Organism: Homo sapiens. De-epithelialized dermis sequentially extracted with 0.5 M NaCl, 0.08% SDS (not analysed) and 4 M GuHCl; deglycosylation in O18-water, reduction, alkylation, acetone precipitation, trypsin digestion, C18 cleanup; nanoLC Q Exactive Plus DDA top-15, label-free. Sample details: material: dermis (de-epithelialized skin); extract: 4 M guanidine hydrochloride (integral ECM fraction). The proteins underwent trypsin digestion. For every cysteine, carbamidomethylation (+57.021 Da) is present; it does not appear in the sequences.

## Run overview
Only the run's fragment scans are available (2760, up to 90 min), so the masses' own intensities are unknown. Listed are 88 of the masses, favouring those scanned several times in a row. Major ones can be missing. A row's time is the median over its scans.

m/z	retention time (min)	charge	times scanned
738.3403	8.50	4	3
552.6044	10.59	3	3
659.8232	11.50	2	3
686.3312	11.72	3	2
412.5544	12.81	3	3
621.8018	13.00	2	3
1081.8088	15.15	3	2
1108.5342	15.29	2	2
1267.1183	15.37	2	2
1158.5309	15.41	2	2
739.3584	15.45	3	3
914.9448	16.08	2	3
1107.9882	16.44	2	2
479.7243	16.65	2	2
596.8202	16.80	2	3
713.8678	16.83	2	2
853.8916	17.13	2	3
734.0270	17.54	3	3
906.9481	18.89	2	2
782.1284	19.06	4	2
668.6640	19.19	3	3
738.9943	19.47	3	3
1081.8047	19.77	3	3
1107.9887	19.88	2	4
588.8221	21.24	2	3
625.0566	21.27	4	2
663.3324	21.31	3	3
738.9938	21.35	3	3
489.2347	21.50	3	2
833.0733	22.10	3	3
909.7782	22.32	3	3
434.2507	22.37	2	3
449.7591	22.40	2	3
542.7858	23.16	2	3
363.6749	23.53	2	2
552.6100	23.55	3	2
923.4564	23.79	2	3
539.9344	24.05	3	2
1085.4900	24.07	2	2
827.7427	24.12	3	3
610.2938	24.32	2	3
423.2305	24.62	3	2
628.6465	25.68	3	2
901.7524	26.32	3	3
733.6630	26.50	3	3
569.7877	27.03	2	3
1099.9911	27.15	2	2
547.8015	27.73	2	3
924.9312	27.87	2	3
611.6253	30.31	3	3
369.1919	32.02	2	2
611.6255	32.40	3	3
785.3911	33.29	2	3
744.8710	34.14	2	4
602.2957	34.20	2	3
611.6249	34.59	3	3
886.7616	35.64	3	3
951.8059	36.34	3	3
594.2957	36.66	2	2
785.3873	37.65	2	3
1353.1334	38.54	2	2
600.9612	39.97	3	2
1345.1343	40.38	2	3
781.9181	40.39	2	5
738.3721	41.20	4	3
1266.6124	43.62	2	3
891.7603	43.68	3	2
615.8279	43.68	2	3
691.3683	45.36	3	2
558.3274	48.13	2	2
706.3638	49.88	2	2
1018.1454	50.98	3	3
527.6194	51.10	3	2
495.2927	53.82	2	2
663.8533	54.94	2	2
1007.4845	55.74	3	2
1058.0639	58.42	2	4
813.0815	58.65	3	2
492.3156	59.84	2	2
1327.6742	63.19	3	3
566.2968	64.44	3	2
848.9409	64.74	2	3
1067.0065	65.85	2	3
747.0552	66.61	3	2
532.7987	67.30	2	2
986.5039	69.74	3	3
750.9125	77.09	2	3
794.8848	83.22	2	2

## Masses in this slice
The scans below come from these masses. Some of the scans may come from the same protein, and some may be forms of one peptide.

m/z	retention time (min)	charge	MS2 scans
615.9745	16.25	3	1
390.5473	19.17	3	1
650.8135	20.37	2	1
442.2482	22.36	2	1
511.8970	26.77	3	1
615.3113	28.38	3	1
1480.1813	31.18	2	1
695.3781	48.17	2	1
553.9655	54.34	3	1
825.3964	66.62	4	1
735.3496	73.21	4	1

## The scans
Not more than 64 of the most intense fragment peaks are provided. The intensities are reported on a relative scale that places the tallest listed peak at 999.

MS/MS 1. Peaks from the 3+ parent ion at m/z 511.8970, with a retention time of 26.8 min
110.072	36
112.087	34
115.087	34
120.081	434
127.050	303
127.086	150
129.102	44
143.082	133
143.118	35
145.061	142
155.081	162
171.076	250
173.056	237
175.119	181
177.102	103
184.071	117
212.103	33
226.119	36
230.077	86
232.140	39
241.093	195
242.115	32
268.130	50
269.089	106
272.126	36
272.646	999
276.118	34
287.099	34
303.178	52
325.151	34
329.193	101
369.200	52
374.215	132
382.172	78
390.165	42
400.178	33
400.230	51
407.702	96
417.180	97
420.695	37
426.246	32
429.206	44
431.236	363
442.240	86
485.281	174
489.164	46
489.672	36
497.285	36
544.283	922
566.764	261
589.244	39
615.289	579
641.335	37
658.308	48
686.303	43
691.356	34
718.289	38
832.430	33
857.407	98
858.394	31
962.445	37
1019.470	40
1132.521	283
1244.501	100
Rank 1: GDGGPP(+15.99)GMTGFP(+15.99)GAAGR
Confidence in the match: 0.80
Next best: n/a
Source protein: Collagen alpha-2(I) chain (COL1A2, P08123), if the peptide is right
Labelled peaks: {"imm R-NH3": 112.09, "int. AA-CO": 115.09, "imm F": 120.08, "int. GP-CO": 127.09, "int. AA": 143.08, "a2": 145.06, "int. GP": 155.08, "int. P(+15.99)G": 171.08, "b2": 173.06, "y1": 175.12, "int. GGP": 212.10, "b3": 230.08, "y2": 232.14, "int. P(+15.99)GA": 242.12, "int. GPP(+15.99)": 268.13, "b4-H2O": 269.09, "y6^2": 272.65, "b4": 287.10, "y3": 303.18, "int. GGPP(+15.99)": 325.15, "y4": 374.22, "y5": 431.24, "y6": 544.28, "y12-H2O^2": 566.76, "y13-H2O^2": 615.29, "y7": 691.36, "y10-H2O": 962.45, "y11-H2O": 1019.47, "y12-H2O": 1132.52}

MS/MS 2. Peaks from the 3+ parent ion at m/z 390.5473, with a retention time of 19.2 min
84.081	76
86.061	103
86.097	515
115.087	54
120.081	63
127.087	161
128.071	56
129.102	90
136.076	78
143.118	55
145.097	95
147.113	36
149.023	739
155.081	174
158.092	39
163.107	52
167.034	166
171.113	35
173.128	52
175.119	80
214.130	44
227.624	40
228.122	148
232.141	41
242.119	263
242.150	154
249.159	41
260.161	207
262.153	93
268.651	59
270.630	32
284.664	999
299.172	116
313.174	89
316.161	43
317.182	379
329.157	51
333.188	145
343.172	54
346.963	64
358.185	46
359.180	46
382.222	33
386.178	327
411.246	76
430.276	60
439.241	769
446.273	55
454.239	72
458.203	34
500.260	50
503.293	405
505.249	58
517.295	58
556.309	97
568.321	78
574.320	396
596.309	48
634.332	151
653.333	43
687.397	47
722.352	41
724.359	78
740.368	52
Rank 1: GDRGPIGSIGP(+15.99)K
Confidence in the match: 0.75
Next best: n/a
Source protein: Collagen alpha-3(VI) chain (COL6A3, P12111), if the peptide is right
Labelled peaks: {"imm K-NH3": 84.08, "imm L/I": 86.10, "y1-H2O": 129.10, "y1": 147.11, "b5^2": 242.12, "y2-H2O": 242.15, "y2": 260.16, "y3-H2O": 299.17, "y3": 317.18, "b3": 329.16, "a4": 358.19, "b4": 386.18, "y5": 517.30, "y6-H2O": 556.31, "a6": 568.32, "y6": 574.32, "b6": 596.31, "b7": 653.33, "y7": 687.40, "b8-H2O": 722.35, "b8": 740.37}

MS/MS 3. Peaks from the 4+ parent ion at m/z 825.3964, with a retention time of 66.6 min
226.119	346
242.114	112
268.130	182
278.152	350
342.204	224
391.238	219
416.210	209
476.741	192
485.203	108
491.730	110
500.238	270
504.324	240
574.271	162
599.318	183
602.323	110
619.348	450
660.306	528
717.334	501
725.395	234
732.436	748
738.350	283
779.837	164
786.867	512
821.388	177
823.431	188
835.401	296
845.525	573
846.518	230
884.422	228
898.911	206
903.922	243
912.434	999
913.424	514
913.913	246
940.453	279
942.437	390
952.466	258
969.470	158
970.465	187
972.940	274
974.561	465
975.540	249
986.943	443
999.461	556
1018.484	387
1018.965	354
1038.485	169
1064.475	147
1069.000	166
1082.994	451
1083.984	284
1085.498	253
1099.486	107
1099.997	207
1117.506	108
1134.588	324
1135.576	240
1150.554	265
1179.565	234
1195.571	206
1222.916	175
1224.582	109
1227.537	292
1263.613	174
Rank 1: GYRGPEGPQGPPGHQGPPGPDECEILDIIMK
Confidence in the match: 0.99
Next best: n/a
Source protein: Collagen alpha-1(VI) chain (COL6A1, P12109)
Labelled peaks: {"int. PQ": 226.12, "y2": 278.15, "int. ILD": 342.20, "y3": 391.24, "b4-H2O": 416.21, "b10-NH3^2": 491.73, "b10^2": 500.24, "y4": 504.32, "int. PPGHQG": 574.27, "y5-NH3": 602.32, "y5": 619.35, "b6": 660.31, "b7": 717.33, "y6": 732.44, "y12^2": 738.35, "b16^2": 786.87, "b17^2": 835.40, "y7": 845.53, "b19-NH3^2": 903.92, "b19^2": 912.43, "b9": 942.44, "y8": 974.56, "b10": 999.46, "b21^2": 1018.48, "b22^2": 1082.99, "y9": 1134.59, "y21^2": 1150.55, "b24^2": 1227.54, "y10": 1263.61}

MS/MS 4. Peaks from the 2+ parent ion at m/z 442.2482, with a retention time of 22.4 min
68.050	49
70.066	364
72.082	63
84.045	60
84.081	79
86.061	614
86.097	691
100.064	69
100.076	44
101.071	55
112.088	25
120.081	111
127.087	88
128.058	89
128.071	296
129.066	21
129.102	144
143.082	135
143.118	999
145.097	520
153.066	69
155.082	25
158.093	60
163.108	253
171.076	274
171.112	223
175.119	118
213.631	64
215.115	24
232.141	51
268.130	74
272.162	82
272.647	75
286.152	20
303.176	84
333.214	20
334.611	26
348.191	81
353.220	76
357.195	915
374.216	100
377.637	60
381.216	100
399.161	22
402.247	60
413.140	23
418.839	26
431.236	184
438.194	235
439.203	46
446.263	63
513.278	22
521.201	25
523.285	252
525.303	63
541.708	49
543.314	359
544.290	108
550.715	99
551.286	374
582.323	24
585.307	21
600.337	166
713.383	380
Rank 1: no reliable match

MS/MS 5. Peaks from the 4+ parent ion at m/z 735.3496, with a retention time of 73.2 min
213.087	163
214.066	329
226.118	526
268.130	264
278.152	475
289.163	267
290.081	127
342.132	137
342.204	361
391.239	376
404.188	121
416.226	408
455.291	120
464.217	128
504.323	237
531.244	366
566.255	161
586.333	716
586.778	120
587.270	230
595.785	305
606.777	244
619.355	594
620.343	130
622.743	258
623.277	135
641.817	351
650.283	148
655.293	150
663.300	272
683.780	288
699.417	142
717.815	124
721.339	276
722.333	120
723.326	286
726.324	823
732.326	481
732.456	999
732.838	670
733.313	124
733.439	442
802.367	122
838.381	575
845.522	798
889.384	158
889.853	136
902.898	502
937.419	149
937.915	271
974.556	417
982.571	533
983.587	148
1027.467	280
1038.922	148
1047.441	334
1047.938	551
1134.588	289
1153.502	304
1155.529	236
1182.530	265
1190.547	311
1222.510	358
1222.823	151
Compared with scan 3, the neutral mass is about 360.19 Da lighter. Recurring here: that scan's y2, y3, y4, y5, y7, y8 and y9. Moved by the same mass, divided by the ion's charge: that scan's b16^2 to 606.78 (b13^2 here), b17^2 to 655.29 (b14^2 here), b19^2 to 732.33 (b16^2 here), b21^2 to 838.38 (b18^2 here), b22^2 to 902.90 (b19^2 here).
Rank 1: GPEGPQGPP(+15.99)GHQGPPGPDECEILDIIMK
Confidence in the match: 0.70
Next best: n/a
Source protein: Collagen alpha-1(VI) chain (COL6A1, P12109), if the peptide is right
Labelled peaks: {"int. GPP(+15.99)": 268.13, "y2": 278.15, "int. PDE": 342.13, "int. ILD": 342.20, "y3": 391.24, "int. ILDI": 455.29, "int. PPGPD": 464.22, "y4": 504.32, "b6": 566.26, "b13^2": 606.78, "y5": 619.36, "b7": 623.28, "b14^2": 655.29, "b16-H2O^2": 723.33, "b16^2": 732.33, "b18^2": 838.38, "y7": 845.52, "b19^2": 902.90, "y8": 974.56, "b11": 1027.47, "b21-NH3^2": 1038.92, "b21^2": 1047.44, "b21^2 iso1": 1047.94, "y9": 1134.59, "b12": 1155.53}

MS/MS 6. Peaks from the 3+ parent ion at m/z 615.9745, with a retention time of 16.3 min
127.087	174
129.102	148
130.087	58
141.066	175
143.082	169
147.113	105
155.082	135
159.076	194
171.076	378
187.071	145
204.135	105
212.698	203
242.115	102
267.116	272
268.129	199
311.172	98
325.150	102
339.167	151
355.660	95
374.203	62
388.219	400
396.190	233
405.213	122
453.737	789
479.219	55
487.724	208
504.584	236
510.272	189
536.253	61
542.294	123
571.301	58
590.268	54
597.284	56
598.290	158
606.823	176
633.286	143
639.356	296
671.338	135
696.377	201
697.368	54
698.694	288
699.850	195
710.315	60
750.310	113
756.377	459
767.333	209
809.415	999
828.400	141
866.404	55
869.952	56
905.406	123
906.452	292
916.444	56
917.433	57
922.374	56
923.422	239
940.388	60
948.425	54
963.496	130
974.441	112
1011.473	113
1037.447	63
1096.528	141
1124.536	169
Rank 1: TGP(+15.99)P(+15.99)GPSGISGPP(+15.99)GPPGP(+15.99)AGK
Confidence in the match: 0.15
Next best: TGPP(+15.99)GP(+15.99)SGISGPP(+15.99)GPPGP(+15.99)AGK (0.15); TGP(+15.99)P(+15.99)GPSGISGPP(+15.99)GPP(+15.99)GPAGK (0.05); TGPP(+15.99)GP(+15.99)SGISGPP(+15.99)GPP(+15.99)GPAGK (0.05)
Source protein: Collagen alpha-2(I) chain (COL1A2, P08123), if the peptide is right
Labelled peaks for the leading candidate: {"y1-H2O": 129.10, "y1-NH3": 130.09, "b2-H2O": 141.07, "y1": 147.11, "b2": 159.08, "y2": 204.14, "int. GPS": 242.12, "int. P(+15.99)GP": 268.13, "int. GPP(+15.99)G": 325.15, "int. PGP(+15.99)A": 339.17, "y4": 388.22, "int. PGP(+15.99)AG": 396.19, "y9^2": 405.21, "y10^2": 453.74, "y6": 542.29, "y7": 639.36, "y8": 696.38, "y9": 809.42, "y11": 963.50}

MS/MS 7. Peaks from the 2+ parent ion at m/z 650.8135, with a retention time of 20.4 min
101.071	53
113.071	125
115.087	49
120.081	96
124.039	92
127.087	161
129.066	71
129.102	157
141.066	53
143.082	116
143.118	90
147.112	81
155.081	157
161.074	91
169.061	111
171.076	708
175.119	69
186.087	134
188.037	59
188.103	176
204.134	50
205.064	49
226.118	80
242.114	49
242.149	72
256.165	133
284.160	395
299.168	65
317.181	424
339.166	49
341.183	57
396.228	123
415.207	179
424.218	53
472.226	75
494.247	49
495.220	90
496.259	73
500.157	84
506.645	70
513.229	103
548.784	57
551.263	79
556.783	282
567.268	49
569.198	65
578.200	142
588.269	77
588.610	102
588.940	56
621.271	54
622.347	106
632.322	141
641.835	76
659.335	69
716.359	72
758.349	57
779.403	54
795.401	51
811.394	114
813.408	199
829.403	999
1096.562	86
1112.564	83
Rank 1: GMP(+15.99)GLP(+15.99)GP(+15.99)AGTP(+15.99)GK
Confidence in the match: 0.45
Next best: GM(+15.99)PGLP(+15.99)GP(+15.99)AGTP(+15.99)GK (0.25)
Source protein: Collagen alpha-2(V) chain (COL5A2, P05997), if the peptide is right
Labelled peaks for the leading candidate: {"y1-H2O": 129.10, "y1": 147.11, "a2": 161.07, "y2": 204.13, "int. GP(+15.99)A": 242.11, "int. P(+15.99)GL": 284.16, "y3": 317.18, "int. GLP(+15.99)G": 341.18, "y9^2": 415.21, "b5": 472.23, "int. P(+15.99)GP(+15.99)AGT": 513.23, "y12^2": 556.78, "y7": 659.34, "y8": 716.36, "y9-H2O": 811.39, "y9": 829.40, "y12": 1112.56}

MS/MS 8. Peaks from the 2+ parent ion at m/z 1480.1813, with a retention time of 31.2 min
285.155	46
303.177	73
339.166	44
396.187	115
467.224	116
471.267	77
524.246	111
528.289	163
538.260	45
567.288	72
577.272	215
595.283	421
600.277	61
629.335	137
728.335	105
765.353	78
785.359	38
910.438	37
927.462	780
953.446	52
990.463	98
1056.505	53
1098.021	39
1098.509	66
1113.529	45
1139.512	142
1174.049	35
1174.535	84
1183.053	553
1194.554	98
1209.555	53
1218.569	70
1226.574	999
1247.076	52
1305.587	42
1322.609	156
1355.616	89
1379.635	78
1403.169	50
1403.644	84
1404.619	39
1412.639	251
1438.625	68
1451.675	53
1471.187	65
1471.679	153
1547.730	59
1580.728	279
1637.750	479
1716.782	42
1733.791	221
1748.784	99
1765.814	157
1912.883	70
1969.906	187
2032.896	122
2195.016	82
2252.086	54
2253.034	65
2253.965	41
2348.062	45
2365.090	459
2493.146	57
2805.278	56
Rank 1: GPP(+15.99)GAAGAP(+15.99)GPQGFQGPAGEP(+15.99)GEP(+15.99)GQTGPAGAR
Confidence in the match: 0.70
Next best: n/a
Source protein: Collagen alpha-2(I) chain (COL1A2, P08123), if the peptide is right
Labelled peaks: {"y3": 303.18, "int. PP(+15.99)GA": 339.17, "b5": 396.19, "b6": 467.22, "y5": 471.27, "b7": 524.25, "y6": 528.29, "a8": 567.29, "b8-H2O": 577.27, "b8": 595.28, "int. P(+15.99)GPQGF": 600.28, "y7": 629.34, "b10": 765.35, "y10-NH3": 910.44, "y10": 927.46, "b12": 990.46, "y11": 1056.51, "y23^2": 1098.02, "y12": 1113.53, "y25-H2O^2": 1174.05, "y25-NH3^2": 1174.54, "y25^2": 1183.05, "b14": 1194.55, "y13-NH3": 1209.56, "y26^2": 1218.57, "y13": 1226.57, "y27^2": 1247.08, "b15-NH3": 1305.59, "b15": 1322.61, "y14": 1355.62, "b16": 1379.64, "y15": 1412.64, "y32^2": 1451.68, "parent-H2O^2": 1471.19, "parent-NH3^2": 1471.68, "b18": 1547.73, "y17": 1580.73, "y18": 1637.75, "b20-NH3": 1716.78, "b20": 1733.79, "y19-NH3": 1748.78, "y19": 1765.81, "y20": 1912.88, "y21": 1969.91, "b23": 2032.90, "y23": 2195.02, "y25-NH3": 2348.06, "y25": 2365.09, "y27": 2493.15, "y31": 2805.28}

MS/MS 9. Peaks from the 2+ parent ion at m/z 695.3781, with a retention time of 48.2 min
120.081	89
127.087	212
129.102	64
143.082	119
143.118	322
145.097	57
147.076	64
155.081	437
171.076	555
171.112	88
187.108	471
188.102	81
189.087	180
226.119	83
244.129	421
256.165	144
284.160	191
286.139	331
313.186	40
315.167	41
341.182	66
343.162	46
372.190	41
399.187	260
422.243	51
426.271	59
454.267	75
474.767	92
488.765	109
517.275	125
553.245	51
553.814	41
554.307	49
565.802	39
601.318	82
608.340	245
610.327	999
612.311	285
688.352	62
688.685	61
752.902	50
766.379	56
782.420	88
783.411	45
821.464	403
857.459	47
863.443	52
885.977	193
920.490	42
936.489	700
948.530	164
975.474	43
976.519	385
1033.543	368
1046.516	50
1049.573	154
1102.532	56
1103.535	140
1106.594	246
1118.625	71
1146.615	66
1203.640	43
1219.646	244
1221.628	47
Rank 1: GLP(+15.99)GLPGVPGMPGPK
Confidence in the match: 0.40
Next best: n/a
Source protein: Collectin-12 (COLEC12, Q5KU26), if the peptide is right
Labelled peaks: {"y1-H2O": 129.10, "a2": 143.12, "b2": 171.11, "a3": 256.17, "b3": 284.16, "a4": 313.19, "b4": 341.18, "a5": 426.27, "b5": 454.27, "b7": 608.34, "y13^2": 610.33, "y8": 782.42, "y10": 936.49, "y11": 1049.57, "y12": 1106.59, "y13": 1219.65}

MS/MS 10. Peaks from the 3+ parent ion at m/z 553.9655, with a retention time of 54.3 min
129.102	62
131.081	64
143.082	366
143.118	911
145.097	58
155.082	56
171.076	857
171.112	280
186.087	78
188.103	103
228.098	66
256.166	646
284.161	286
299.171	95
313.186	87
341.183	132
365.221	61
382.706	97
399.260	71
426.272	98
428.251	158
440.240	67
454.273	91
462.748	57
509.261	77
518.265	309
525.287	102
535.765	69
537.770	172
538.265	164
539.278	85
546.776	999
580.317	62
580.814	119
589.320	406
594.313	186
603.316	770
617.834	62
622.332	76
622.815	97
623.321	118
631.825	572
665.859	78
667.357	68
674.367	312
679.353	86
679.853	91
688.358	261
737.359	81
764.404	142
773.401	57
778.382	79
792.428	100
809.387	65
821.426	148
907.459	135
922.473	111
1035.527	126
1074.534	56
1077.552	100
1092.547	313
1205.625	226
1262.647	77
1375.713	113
Rank 1: no reliable match

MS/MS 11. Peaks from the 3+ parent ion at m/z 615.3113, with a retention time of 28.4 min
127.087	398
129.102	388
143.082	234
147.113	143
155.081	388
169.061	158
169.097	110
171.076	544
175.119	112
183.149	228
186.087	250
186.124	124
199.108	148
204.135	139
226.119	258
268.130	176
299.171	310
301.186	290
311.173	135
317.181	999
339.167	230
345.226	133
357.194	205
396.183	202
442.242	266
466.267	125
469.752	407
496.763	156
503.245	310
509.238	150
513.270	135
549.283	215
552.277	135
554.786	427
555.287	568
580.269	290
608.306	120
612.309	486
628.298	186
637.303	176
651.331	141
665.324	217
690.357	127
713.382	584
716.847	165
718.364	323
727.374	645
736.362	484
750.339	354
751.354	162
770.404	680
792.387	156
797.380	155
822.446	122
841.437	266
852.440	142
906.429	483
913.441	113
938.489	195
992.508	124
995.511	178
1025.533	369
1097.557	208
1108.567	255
Rank 1: VGP(+15.99)P(+15.99)GPAGAP(+15.99)GPAGPLGEP(+15.99)GK
Confidence in the match: 0.35
Next best: VGPP(+15.99)GP(+15.99)AGAP(+15.99)GPAGPLGEP(+15.99)GK (0.35)
Source protein: Collagen alpha-2(V) chain (COL5A2, P05997), if the peptide is right
Labelled peaks for the leading candidate: {"a2": 129.10, "y1": 147.11, "y2-H2O": 186.12, "y2": 204.14, "int. GPA": 226.12, "int. P(+15.99)GP": 268.13, "y3-H2O": 299.17, "y3": 317.18, "int. P(+15.99)GPA": 339.17, "y7^2": 357.19, "y10^2": 469.75, "y5": 503.25, "int. P(+15.99)P(+15.99)GPAG": 509.24, "y12^2": 554.79, "y12^2 iso1": 555.29, "b7": 608.31, "b8": 665.32, "y7": 713.38, "b9": 736.36, "y8": 770.40, "y9": 841.44, "b11": 906.43, "y10": 938.49, "y11": 995.51, "y12": 1108.57}

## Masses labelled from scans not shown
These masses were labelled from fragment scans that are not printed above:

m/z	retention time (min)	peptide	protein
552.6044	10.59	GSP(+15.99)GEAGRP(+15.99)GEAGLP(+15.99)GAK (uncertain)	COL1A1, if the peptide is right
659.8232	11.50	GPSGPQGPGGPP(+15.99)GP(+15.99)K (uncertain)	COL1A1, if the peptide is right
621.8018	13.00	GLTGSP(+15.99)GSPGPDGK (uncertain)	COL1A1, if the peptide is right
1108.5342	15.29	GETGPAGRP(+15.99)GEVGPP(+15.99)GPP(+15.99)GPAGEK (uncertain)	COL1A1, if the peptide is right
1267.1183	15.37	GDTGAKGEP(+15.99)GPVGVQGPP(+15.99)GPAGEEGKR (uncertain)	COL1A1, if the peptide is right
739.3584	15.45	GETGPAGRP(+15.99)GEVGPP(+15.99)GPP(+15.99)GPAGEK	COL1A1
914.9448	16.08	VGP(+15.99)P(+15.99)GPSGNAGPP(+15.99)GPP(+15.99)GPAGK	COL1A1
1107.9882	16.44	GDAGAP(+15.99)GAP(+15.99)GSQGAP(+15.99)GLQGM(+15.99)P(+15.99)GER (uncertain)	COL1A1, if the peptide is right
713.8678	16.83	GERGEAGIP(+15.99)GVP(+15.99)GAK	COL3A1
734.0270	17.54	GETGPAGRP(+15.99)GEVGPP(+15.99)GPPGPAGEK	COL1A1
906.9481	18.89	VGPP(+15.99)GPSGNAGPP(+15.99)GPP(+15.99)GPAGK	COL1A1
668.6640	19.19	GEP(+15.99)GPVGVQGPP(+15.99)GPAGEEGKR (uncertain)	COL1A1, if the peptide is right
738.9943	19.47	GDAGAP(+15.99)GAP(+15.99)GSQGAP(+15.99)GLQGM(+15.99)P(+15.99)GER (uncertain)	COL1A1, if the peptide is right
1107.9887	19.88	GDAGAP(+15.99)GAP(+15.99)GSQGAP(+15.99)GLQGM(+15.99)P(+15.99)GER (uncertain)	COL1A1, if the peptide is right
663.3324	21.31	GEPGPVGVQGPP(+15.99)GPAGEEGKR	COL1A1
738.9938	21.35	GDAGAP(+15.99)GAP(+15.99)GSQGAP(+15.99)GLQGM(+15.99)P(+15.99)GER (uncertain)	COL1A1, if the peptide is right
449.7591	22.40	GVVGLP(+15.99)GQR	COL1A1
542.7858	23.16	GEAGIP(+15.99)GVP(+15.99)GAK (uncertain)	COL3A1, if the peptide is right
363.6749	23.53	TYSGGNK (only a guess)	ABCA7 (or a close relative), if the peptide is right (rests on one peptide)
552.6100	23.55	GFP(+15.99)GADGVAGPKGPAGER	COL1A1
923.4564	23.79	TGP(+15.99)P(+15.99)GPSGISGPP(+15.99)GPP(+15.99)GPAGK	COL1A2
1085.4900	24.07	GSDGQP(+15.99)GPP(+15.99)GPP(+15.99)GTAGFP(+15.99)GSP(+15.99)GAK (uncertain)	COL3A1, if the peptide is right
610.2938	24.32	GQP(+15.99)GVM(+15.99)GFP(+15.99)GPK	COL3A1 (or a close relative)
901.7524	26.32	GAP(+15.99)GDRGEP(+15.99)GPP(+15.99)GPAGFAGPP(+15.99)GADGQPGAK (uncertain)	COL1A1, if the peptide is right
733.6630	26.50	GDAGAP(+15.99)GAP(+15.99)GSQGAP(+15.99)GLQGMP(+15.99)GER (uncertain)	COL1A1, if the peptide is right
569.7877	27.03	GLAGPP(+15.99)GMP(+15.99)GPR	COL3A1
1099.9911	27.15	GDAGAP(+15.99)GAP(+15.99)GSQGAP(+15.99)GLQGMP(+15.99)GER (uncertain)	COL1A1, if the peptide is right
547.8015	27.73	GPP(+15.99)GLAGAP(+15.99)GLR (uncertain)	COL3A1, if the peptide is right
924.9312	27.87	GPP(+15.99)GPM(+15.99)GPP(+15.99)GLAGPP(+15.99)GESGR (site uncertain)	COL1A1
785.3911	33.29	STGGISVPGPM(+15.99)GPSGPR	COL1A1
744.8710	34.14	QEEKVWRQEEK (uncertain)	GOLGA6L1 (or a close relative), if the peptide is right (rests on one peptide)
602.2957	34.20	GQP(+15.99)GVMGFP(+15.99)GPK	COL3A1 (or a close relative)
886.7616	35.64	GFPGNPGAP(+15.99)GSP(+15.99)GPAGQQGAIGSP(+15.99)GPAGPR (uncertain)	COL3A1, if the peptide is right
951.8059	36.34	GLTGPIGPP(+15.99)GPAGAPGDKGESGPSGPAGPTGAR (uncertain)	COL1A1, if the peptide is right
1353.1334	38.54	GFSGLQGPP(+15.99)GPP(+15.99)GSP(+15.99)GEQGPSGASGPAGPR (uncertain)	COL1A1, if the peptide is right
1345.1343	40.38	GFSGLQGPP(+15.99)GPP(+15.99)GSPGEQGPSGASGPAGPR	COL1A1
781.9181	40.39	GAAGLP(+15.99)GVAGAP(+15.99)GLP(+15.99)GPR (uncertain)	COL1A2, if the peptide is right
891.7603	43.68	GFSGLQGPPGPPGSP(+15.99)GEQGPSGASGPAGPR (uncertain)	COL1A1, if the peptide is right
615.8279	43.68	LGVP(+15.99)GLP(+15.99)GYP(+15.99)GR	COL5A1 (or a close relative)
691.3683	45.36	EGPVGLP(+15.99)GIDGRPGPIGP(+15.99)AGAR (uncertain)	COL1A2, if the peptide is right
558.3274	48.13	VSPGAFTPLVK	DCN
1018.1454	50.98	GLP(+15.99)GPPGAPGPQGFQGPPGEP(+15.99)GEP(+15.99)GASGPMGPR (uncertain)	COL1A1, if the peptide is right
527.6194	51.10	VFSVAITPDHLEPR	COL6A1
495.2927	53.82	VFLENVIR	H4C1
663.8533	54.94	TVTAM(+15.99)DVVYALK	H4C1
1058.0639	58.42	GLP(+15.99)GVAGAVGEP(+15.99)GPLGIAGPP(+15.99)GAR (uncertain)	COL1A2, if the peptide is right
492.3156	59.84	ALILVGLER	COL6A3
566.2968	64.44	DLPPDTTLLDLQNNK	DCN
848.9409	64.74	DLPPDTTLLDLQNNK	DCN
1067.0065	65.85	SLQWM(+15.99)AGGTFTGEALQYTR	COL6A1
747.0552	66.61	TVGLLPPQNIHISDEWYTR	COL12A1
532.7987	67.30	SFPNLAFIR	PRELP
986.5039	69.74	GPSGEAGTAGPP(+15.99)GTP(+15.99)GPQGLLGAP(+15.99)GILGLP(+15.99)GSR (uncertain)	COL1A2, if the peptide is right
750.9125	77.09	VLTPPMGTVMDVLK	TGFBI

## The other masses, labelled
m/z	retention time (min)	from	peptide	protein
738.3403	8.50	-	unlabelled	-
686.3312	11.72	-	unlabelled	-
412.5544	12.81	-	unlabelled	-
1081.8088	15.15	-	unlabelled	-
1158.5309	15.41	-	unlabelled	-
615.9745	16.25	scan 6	TGP(+15.99)P(+15.99)GPSGISGPP(+15.99)GPPGP(+15.99)AGK (only a guess)	COL1A2, if the peptide is right
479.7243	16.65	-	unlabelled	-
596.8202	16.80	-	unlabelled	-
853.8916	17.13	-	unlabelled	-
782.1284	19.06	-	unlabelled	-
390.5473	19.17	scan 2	GDRGPIGSIGP(+15.99)K (uncertain)	COL6A3, if the peptide is right
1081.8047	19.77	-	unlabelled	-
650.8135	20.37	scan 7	GMP(+15.99)GLP(+15.99)GP(+15.99)AGTP(+15.99)GK (only a guess)	COL5A2, if the peptide is right
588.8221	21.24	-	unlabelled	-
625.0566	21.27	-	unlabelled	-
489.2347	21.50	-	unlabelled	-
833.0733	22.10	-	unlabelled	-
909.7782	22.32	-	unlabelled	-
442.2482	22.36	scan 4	unlabelled	-
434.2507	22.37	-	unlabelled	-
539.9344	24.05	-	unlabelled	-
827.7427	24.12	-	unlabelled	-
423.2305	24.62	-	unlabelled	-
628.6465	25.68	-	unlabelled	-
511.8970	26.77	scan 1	GDGGPP(+15.99)GMTGFP(+15.99)GAAGR (uncertain)	COL1A2, if the peptide is right
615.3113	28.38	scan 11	VGP(+15.99)P(+15.99)GPAGAP(+15.99)GPAGPLGEP(+15.99)GK (only a guess)	COL5A2, if the peptide is right
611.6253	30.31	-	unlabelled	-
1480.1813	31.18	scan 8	GPP(+15.99)GAAGAP(+15.99)GPQGFQGPAGEP(+15.99)GEP(+15.99)GQTGPAGAR (uncertain)	COL1A2, if the peptide is right
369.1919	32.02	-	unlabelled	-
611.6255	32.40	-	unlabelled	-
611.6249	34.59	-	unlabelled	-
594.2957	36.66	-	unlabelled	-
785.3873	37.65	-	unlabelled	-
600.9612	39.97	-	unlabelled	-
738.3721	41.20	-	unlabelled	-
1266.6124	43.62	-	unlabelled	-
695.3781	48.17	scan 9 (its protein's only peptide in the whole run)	GLP(+15.99)GLPGVPGMPGPK (only a guess)	COLEC12, if the peptide is right (rests on one peptide)
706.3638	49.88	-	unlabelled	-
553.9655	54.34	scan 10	unlabelled	-
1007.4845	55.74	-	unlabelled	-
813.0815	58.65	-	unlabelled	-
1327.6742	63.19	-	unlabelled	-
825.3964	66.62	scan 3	GYRGPEGPQGPPGHQGPPGPDECEILDIIMK	COL6A1
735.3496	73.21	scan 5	GPEGPQGPP(+15.99)GHQGPPGPDECEILDIIMK (uncertain)	COL6A1, if the peptide is right
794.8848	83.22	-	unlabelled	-